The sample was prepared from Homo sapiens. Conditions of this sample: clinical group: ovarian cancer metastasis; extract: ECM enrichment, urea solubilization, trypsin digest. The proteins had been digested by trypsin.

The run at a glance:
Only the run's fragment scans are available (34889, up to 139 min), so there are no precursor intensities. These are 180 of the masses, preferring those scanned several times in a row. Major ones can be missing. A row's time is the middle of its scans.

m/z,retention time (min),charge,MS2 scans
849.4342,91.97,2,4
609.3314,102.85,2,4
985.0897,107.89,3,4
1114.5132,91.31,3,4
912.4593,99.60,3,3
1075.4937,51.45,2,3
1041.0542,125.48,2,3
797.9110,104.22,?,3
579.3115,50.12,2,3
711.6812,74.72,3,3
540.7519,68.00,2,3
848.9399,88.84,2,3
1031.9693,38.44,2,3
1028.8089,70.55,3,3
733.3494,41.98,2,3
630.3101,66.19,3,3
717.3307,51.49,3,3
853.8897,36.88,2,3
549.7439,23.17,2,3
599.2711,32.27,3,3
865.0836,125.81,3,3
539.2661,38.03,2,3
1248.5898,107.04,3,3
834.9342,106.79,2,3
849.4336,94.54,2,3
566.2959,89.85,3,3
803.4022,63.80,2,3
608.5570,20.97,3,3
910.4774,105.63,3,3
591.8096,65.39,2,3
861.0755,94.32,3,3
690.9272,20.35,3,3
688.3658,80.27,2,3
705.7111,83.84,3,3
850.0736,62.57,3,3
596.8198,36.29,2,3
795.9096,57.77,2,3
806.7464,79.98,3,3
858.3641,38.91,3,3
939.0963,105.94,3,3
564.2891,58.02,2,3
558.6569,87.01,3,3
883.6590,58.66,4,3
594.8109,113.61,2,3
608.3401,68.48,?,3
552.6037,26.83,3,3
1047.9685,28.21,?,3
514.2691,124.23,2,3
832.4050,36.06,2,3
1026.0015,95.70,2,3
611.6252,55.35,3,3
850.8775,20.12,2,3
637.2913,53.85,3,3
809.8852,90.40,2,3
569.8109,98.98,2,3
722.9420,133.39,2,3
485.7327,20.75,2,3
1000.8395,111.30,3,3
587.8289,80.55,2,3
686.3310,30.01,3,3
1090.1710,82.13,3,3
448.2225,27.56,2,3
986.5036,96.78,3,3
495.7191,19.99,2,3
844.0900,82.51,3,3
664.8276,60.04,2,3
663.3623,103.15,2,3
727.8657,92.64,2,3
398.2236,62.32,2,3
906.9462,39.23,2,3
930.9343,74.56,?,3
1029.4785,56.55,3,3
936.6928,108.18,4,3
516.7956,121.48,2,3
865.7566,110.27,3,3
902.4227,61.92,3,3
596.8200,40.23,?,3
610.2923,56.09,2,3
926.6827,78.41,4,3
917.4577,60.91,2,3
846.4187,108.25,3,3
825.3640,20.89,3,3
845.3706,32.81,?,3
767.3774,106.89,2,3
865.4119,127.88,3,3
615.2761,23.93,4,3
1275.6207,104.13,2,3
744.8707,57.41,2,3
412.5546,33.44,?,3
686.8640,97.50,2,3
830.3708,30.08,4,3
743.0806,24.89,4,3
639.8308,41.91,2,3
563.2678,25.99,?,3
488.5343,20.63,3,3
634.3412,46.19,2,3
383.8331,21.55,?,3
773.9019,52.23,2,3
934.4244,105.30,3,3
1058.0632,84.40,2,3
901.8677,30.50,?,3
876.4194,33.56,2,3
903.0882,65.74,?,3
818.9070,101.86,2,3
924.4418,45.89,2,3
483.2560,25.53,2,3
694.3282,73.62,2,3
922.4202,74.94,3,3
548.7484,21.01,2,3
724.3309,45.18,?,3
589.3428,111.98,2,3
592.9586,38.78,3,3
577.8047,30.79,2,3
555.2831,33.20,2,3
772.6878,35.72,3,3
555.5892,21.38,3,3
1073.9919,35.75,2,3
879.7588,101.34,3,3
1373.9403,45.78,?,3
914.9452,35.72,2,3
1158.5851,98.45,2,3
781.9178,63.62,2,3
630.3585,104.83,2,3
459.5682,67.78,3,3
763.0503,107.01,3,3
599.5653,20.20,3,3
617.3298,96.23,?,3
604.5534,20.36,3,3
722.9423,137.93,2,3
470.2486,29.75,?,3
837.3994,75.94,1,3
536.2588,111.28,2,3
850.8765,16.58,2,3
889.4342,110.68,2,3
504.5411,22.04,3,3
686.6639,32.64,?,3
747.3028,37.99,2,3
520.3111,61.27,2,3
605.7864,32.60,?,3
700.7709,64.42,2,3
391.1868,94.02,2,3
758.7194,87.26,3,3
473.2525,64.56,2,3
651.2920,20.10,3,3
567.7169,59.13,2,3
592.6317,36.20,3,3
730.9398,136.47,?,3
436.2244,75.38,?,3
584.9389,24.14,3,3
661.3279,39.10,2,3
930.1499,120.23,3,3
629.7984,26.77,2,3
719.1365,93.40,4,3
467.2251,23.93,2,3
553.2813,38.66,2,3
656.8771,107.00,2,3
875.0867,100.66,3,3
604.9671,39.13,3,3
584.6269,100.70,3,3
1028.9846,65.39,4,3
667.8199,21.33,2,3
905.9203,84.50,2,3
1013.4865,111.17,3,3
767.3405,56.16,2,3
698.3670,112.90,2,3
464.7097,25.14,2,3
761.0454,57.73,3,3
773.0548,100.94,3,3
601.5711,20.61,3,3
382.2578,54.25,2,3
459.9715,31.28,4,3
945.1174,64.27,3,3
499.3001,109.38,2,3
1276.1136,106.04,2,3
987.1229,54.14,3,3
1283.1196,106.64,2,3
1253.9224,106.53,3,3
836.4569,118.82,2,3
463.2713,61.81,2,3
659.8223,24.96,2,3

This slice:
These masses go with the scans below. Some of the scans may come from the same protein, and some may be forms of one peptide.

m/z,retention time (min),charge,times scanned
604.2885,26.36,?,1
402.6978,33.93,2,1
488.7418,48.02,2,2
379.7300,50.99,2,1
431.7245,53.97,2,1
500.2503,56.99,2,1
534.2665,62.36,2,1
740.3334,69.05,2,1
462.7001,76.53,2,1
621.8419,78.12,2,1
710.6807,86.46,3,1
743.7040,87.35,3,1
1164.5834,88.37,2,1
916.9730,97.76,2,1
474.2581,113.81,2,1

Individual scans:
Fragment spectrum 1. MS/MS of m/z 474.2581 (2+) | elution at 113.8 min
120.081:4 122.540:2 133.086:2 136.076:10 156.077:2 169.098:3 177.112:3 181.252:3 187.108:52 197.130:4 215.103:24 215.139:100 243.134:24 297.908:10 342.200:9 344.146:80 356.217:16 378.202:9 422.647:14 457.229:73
Fragment ions:
215.139  y2
378.202  y3
215.103  b2
344.146  b3
457.229  b4
197.130  y2-H2O
187.108  a2
243.134  internal EL
356.217  internal ELL
136.076  immonium Y
Peptide: DVELLYPV (confident)
Source protein: Epoxide hydrolase 1 (EPHX1, P07099)

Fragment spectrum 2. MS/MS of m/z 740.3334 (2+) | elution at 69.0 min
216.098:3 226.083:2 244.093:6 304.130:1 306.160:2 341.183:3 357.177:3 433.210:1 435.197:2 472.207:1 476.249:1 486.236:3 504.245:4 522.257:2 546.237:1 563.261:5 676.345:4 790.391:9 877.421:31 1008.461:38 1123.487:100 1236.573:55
Fragment ions:
306.160  y2
563.261  y4
676.345  y5
790.391  y6
877.421  y7
1008.461  y8
1123.487  y9
1236.573  y10
244.093  b2
357.177  b3
472.207  b4
546.237  y4-NH3
226.083  b2-H2O
216.098  a2
Peptide: NEIDMSNIQEMR (confident)
Source protein: Dihydrolipoyllysine-residue succinyltransferase component of 2-oxoglutarate dehydrogenase complex, mitochondrial (DLST, P36957)

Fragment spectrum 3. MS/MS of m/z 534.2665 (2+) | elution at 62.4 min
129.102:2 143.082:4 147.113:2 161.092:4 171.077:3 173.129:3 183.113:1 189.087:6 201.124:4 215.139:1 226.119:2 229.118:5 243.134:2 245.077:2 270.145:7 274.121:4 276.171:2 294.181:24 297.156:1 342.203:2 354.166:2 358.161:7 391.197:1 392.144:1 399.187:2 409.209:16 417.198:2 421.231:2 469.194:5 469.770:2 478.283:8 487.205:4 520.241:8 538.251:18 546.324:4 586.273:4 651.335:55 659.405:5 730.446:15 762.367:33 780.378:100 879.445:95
Fragment ions:
147.113  y1
294.181  y2
409.209  y3
538.251  y4
651.335  y5
780.378  y6
879.445  y7
189.087  b2
417.198  b4
129.102  y1-H2O
276.171  y2-H2O
391.197  y3-H2O
520.241  y4-H2O
762.367  y6-H2O
171.077  b2-H2O
270.145  b3-H2O
399.187  b4-H2O
161.092  a2
173.129  internal TV-CO
183.113  internal TV-H2O
201.124  internal TV
215.139  internal EL-CO
229.118  internal VE
243.134  internal EL
245.077  internal ED
342.203  internal VEL
358.161  internal LED
392.144  internal EDF
487.205  internal ELED
Peptide: STVELEDFK (confident)
Source protein: Asporin (ASPN, Q9BXN1)

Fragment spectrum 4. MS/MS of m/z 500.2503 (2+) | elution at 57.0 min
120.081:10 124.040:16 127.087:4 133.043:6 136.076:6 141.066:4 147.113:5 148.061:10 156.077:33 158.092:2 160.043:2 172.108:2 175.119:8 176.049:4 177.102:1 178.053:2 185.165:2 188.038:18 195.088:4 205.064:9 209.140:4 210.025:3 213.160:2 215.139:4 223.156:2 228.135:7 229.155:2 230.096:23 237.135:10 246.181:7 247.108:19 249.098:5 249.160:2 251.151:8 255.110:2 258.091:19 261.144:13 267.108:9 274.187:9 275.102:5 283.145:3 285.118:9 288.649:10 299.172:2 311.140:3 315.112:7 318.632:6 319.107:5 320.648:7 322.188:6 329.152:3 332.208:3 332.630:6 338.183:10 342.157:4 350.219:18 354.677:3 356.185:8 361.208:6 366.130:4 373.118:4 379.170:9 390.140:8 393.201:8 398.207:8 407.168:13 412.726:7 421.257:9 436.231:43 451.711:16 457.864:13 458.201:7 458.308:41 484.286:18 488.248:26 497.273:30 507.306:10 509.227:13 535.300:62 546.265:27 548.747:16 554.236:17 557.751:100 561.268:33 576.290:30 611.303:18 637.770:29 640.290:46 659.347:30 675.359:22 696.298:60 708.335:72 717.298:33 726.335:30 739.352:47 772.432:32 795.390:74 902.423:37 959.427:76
Fragment ions:
148.061  y1
261.144  y2
497.273  y4
205.064  b2
319.107  b3
390.140  b4
640.290  b6
320.648  b6++
739.352  b7
141.066  b2-CH4SO
255.110  b3-CH4SO
373.118  b4-NH3
576.290  b6-CH4SO
675.359  b7-CH4SO
Peptide: GM(+15.99)NALHVLE (likely)
Source protein: Asporin (ASPN, Q9BXN1), if the peptide is right

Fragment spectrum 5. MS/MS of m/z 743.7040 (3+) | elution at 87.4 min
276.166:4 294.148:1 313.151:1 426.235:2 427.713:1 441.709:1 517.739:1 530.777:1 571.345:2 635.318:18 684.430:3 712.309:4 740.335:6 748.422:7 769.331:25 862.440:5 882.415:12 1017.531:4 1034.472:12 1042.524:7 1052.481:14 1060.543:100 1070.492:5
Fragment ions:
276.166  y2
635.318  y5
862.440  y7
1060.543  y9
530.777  y9++
712.309  b6
769.331  b7
882.415  b8
441.709  b8++
1070.492  b10
1042.524  y9-H2O
1052.481  b10-H2O
313.151  internal PTN
426.235  internal PTNI
Peptide: VHC(+57.02)SDLGLTSVPTNIPFDTR (probable)
Source protein: Asporin (ASPN, Q9BXN1)

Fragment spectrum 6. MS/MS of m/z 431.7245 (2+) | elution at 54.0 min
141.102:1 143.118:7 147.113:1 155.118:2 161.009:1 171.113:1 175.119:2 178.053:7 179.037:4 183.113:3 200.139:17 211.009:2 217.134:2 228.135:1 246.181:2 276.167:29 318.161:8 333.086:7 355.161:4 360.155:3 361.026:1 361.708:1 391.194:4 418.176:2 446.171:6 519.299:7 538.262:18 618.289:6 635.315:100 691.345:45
Fragment ions:
175.119  y1
276.167  y2
391.194  y3
538.262  y4
635.315  y5
318.161  y5++
228.135  b2
618.289  y5-NH3
200.139  a2
360.155  internal PFD
Peptide: NIPFDTR (confident)
Source protein: Asporin (ASPN, Q9BXN1)

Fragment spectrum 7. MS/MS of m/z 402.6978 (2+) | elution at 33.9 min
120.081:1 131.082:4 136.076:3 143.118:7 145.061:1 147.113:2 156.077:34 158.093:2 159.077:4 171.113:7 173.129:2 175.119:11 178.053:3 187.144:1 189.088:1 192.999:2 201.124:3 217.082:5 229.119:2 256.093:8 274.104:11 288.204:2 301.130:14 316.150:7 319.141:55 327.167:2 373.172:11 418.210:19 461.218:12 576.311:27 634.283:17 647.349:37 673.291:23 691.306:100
Fragment ions:
156.077  y1
319.141  y2
418.210  y3
634.283  y5
691.306  y6
171.113  b2
301.130  y2-H2O
673.291  y6-H2O
143.118  a2
145.061  internal GS
189.088  internal SE-CO
201.124  internal EV-CO
217.082  internal SE
229.119  internal EV
256.093  internal GSE-H2O
274.104  internal GSE
316.150  internal SEV
373.172  internal GSEV
136.076  immonium Y
Peptide: IGSEVYH (confident)
Source protein: Enolase 1 (ENO1, P00924, Saccharomyces cerevisiae), a common contaminant

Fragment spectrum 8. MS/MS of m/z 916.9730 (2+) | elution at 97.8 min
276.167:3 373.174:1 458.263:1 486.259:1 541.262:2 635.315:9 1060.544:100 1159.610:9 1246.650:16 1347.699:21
Relative to scan 5, the neutral mass is about 396.16 Da lighter. Shared peaks include scan 5's y2, y5 and y9. Moved by the same mass: scan 5's b7 to 373.174 (b4 here), b8 to 486.259 (b5 here).
Fragment ions:
276.167  y2
635.315  y5
1060.544  y9
1159.610  y10
1246.650  y11
1347.699  y12
373.174  b4
486.259  b5
458.263  a5
Peptide: SDLGLTSVPTNIPFDTR (probable)
Source protein: Asporin (ASPN, Q9BXN1)

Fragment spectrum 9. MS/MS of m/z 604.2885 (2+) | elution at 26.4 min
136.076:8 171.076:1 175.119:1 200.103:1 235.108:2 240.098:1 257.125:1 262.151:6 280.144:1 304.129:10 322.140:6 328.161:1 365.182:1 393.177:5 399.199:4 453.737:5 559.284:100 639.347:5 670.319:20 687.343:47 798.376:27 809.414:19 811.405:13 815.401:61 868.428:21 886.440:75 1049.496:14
Fragment ions:
175.119  y1
262.151  y2
559.284  y5
280.144  y5++
687.343  y6
815.401  y7
886.440  y8
1049.496  y9
322.140  b3
393.177  b4
670.319  y6-NH3
798.376  y7-NH3
399.199  y7-H2O++
868.428  y8-H2O
304.129  b3-H2O
365.182  a4
200.103  internal AQ
235.108  internal YA
257.125  internal QQ
328.161  internal AQQ
136.076  immonium Y
Peptide: ASYAQQPAESR (confident)
Source protein: Basement membrane-specific heparan sulfate proteoglycan core protein (HSPG2, P98160)

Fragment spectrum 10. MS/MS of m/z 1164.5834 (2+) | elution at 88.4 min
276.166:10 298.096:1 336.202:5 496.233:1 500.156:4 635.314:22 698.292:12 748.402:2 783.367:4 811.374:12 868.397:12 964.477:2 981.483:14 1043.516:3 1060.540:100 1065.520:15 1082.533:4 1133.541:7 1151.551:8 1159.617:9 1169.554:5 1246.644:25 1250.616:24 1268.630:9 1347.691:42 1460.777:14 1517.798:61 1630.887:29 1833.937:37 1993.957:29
Against scan 5, the neutral mass is about 99.06 Da heavier. The peaks in common include that scan's y2, y5 and y9. Moved by the same mass: scan 5's b6 to 811.374 (b7 here), b7 to 868.397 (b8 here), b8 to 981.483 (b9 here), b10 to 1169.554 (b11 here).
Fragment ions:
276.166  y2
635.314  y5
748.402  y6
1060.540  y9
1159.617  y10
1246.644  y11
1347.691  y12
1460.777  y13
1517.798  y14
1630.887  y15
1065.520  y19++
336.202  b3
496.233  b4
698.292  b6
811.374  b7
868.397  b8
981.483  b9
1082.533  b10
1169.554  b11
1268.630  b12
1043.516  y9-NH3
1151.551  b11-H2O
1250.616  b12-H2O
298.096  internal HC(+57.02)
500.156  internal HC(+57.02)SD
Peptide: VVHC(+57.02)SDLGLTSVPTNIPFDTR (confident)
Source protein: Asporin (ASPN, Q9BXN1)

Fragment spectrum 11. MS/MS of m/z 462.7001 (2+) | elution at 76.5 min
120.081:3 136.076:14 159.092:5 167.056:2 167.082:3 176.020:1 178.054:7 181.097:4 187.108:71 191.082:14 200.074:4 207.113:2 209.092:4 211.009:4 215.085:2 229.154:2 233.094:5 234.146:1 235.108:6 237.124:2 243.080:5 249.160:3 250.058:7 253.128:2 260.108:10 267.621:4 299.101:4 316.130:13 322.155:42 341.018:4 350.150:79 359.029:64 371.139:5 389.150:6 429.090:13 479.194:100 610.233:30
Fragment ions:
187.108  y2
350.150  b2
479.194  b3
610.233  b4
322.155  a2
260.108  internal MQ
316.130  internal WE
371.139  internal EMQ-H2O
389.150  internal EMQ
136.076  immonium Y
159.092  immonium W
Peptide: YWEMQPA (likely)
Source protein: Asporin (ASPN, Q9BXN1), if the peptide is right

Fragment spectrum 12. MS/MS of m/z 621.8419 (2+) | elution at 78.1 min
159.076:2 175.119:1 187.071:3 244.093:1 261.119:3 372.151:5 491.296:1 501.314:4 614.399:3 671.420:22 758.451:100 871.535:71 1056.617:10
Fragment ions:
175.119  y1
501.314  y4
614.399  y5
671.420  y6
758.451  y7
871.535  y8
1056.617  y10
187.071  b2
244.093  b3
372.151  b4
491.296  y9-H2O++
159.076  a2
Peptide: DAGQISGLNVLR (confident)
Source protein: Stress-70 protein, mitochondrial (HSPA9, P38646)

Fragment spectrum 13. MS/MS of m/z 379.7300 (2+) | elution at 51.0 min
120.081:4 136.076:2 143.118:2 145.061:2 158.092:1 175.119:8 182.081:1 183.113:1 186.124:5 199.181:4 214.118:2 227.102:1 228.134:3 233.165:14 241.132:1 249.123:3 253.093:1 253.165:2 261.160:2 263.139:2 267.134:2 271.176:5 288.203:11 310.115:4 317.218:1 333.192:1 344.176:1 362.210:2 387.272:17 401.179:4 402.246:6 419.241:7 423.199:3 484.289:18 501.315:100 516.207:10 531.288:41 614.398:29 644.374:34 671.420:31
Compared with scan 12, the neutral mass is about 484.22 Da lighter. Shared peaks include that scan's y1, y4, y5 and y6.
Fragment ions:
175.119  y1
288.203  y2
387.272  y3
501.315  y4
614.398  y5
671.420  y6
145.061  b2
158.092  y1-NH3
271.176  y2-NH3
484.289  y4-NH3
186.124  internal NV-CO
214.118  internal NV
228.134  internal LN
Peptide: SGLNVLR (confident)
Source protein: Stress-70 protein, mitochondrial (HSPA9, P38646)

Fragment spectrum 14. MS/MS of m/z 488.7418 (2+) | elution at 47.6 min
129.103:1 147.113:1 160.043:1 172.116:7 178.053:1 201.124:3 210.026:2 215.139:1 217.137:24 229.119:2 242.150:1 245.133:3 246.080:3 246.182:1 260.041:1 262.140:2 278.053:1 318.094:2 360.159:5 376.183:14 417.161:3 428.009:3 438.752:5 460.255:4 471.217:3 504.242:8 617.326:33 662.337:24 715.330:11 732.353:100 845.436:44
Fragment ions:
147.113  y1
262.140  y2
376.183  y3
504.242  y4
617.326  y5
732.353  y6
845.436  y7
245.133  b2
360.159  b3
129.103  y1-H2O
715.330  y6-NH3
217.137  a2
201.124  internal LD-CO
229.119  internal LD
242.150  internal LQ
471.217  internal DLQN
Peptide: MLDLQNN(+0.98)K (probable)
Source protein: Asporin (ASPN, Q9BXN1)

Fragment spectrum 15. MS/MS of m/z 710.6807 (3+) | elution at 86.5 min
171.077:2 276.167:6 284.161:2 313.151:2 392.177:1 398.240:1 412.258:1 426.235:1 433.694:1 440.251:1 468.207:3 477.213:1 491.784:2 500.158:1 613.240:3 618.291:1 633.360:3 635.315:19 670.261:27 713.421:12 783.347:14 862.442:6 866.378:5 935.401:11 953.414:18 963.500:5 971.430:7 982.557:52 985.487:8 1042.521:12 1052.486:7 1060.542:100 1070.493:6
Relative to scan 5, the neutral mass is about 99.07 Da lighter. Shared peaks include that scan's y2, y5, y7 and y9. Shifted by that mass, divided by the ion's charge: scan 5's b6 to 613.240 (b5 here), b7 to 670.261 (b6 here), b8 to 783.347 (b7 here), b8++ to 392.177 (b7++ here), b10 to 971.430 (b9 here).
Fragment ions:
276.167  y2
635.315  y5
862.442  y7
1060.542  y9
500.158  b4
613.240  b5
670.261  b6
783.347  b7
392.177  b7++
971.430  b9
1070.493  b10
618.291  y5-NH3
866.378  b8-H2O
433.694  b8-H2O++
953.414  b9-H2O
477.213  b9-H2O++
1052.486  b10-H2O
284.161  internal SVP
313.151  internal PTN
426.235  internal PTNI
Peptide: HC(+57.02)SDLGLTSVPTNIPFDTR (confident)
Source protein: Asporin (ASPN, Q9BXN1)

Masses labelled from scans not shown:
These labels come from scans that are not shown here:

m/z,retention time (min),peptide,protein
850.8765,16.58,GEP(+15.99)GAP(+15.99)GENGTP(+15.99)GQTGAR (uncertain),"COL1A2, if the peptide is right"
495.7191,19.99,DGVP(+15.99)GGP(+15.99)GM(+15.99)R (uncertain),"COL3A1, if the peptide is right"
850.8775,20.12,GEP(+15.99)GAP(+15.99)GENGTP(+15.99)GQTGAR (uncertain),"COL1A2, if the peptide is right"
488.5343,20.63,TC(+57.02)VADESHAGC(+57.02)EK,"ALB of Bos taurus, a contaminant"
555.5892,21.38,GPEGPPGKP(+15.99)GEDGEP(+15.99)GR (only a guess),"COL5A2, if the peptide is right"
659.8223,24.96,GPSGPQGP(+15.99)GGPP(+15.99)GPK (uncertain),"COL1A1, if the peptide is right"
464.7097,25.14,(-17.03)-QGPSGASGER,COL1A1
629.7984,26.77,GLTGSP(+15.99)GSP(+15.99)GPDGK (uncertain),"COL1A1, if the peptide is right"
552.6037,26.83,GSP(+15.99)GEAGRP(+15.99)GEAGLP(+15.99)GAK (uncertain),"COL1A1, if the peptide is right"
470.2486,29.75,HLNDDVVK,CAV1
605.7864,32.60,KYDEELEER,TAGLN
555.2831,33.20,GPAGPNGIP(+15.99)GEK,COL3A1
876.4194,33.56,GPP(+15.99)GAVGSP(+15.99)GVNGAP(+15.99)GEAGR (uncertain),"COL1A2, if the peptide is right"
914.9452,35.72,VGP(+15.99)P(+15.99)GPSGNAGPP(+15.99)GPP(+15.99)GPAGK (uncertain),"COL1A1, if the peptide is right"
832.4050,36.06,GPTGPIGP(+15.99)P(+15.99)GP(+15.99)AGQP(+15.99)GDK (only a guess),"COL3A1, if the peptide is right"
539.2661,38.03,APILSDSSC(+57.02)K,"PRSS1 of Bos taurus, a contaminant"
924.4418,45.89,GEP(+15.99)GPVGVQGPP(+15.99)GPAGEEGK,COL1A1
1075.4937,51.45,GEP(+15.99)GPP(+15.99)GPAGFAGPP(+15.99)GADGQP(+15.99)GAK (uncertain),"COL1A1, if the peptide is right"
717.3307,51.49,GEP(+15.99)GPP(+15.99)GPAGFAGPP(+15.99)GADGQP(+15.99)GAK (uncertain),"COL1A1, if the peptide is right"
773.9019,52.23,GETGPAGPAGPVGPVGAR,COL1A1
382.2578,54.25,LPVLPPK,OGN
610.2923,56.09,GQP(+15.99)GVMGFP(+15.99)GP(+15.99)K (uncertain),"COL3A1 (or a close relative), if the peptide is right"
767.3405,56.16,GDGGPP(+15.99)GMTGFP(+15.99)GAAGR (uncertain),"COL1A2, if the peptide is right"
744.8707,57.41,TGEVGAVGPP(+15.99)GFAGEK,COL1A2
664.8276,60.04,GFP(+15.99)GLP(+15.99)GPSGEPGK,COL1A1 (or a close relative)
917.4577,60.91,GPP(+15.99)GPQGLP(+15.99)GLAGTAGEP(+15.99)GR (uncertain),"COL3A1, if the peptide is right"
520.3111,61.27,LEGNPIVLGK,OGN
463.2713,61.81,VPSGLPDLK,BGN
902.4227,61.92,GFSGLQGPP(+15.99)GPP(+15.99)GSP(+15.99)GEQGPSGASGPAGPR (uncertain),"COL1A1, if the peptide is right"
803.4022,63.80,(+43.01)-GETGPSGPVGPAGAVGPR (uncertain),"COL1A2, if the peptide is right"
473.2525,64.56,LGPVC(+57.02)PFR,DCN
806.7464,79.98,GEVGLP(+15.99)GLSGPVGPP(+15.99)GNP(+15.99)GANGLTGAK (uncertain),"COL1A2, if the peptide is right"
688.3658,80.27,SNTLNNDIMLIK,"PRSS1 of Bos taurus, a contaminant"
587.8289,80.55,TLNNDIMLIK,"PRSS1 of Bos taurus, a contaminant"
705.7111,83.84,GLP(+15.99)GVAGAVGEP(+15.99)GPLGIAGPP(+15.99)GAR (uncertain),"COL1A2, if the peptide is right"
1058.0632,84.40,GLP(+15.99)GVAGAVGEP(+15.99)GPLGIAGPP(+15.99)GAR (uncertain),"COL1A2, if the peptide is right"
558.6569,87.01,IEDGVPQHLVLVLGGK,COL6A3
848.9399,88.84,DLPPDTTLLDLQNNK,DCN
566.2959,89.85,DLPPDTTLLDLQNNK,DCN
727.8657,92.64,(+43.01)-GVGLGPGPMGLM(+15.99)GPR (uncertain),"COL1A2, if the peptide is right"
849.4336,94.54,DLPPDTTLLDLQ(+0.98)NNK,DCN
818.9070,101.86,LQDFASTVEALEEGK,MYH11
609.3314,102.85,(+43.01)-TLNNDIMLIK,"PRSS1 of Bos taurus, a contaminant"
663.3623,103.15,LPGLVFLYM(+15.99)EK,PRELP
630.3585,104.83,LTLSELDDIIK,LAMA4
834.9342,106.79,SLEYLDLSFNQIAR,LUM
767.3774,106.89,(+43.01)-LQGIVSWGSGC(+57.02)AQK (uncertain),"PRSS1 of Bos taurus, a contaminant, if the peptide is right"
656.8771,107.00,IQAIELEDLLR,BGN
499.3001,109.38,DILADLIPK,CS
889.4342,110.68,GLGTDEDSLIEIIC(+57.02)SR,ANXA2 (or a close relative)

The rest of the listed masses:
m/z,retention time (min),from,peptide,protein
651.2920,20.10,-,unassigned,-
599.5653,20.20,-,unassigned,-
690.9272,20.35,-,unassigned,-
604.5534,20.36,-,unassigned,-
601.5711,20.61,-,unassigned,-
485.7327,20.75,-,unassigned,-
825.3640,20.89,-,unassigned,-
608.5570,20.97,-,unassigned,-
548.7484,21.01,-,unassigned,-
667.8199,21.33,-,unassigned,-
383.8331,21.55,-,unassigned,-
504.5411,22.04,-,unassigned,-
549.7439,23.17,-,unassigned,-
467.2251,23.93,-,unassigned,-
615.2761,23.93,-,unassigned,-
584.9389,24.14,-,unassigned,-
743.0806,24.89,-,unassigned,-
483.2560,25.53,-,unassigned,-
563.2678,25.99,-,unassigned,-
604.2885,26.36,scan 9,ASYAQQPAESR,HSPG2
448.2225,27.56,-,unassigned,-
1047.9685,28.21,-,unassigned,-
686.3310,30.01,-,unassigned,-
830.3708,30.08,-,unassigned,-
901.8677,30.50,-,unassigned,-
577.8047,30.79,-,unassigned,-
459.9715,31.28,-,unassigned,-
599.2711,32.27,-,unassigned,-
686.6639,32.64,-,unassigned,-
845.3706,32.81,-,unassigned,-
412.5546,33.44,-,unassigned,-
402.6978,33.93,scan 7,IGSEVYH,"ENO1 of Saccharomyces cerevisiae, a contaminant"
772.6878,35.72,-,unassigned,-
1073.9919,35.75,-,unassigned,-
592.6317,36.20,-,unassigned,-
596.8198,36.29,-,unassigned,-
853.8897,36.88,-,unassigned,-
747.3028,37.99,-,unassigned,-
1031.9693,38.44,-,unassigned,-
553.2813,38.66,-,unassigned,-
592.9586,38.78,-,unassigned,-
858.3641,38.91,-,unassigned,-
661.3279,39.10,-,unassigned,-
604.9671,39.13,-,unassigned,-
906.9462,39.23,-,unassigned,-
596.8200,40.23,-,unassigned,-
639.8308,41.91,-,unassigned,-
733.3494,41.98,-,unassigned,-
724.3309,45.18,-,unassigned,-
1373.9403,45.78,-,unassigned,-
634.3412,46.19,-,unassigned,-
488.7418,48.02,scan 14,MLDLQNN(+0.98)K,ASPN
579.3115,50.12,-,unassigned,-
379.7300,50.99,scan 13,SGLNVLR,HSPA9
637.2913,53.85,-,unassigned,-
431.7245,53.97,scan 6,NIPFDTR,ASPN
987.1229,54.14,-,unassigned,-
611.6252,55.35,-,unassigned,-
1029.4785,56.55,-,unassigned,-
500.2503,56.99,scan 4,GM(+15.99)NALHVLE (uncertain),"ASPN, if the peptide is right"
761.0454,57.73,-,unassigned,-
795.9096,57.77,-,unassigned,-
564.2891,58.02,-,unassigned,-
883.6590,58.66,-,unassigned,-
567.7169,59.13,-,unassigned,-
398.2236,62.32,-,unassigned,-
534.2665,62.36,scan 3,STVELEDFK,ASPN
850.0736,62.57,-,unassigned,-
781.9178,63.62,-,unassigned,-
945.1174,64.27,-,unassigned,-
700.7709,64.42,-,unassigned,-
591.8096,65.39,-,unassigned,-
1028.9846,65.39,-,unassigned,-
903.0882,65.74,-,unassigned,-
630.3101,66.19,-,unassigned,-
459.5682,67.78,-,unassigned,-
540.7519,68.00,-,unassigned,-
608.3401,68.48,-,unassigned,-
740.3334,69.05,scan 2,NEIDMSNIQEMR,DLST
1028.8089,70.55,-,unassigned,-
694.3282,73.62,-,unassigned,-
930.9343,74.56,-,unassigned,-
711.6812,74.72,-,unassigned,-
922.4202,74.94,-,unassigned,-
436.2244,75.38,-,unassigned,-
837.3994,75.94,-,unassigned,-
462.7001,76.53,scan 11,YWEMQPA (uncertain),"ASPN, if the peptide is right"
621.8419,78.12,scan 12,DAGQISGLNVLR,HSPA9
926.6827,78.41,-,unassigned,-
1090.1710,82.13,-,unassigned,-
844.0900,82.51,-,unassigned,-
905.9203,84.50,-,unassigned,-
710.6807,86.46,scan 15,HC(+57.02)SDLGLTSVPTNIPFDTR,ASPN
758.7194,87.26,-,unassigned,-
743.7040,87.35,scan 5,VHC(+57.02)SDLGLTSVPTNIPFDTR,ASPN
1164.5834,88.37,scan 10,VVHC(+57.02)SDLGLTSVPTNIPFDTR,ASPN
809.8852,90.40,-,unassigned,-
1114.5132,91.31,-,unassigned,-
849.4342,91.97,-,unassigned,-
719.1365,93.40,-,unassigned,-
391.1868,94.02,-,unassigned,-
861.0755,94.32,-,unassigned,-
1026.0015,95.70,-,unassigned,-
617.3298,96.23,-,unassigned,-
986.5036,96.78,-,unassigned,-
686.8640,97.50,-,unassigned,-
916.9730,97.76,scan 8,SDLGLTSVPTNIPFDTR,ASPN
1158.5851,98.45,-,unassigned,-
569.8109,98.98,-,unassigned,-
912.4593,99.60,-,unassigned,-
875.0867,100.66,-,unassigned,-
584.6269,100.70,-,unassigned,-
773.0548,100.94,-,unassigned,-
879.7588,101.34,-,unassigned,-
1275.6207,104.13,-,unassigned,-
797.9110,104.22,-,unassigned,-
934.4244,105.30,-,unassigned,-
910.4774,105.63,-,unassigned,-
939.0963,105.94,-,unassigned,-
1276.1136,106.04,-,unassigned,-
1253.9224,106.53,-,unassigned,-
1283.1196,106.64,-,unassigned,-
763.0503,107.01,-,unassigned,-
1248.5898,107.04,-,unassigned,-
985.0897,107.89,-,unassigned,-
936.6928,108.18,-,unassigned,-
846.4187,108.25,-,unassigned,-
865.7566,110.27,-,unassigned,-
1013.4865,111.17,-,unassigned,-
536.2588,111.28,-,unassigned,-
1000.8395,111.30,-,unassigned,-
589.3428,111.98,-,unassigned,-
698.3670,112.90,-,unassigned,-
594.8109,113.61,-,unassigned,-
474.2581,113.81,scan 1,DVELLYPV,EPHX1
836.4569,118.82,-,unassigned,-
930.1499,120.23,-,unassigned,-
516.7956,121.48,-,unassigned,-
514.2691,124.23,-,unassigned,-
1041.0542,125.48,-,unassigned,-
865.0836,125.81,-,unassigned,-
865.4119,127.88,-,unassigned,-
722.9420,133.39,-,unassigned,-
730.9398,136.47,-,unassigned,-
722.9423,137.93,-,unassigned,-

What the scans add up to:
- Scans 3, 5, 6, 8, 10, 14 and 15: 7 peptides of Asporin (ASPN, Q9BXN1). These scans cover residues 85-113 and 254-262 of its 380 residues. Scans 4 and 11 may belong here too.
- Scans 12 and 13: 2 peptides of Stress-70 protein, mitochondrial (HSPA9, P38646). These scans cover residues 207-218 of its 679 residues.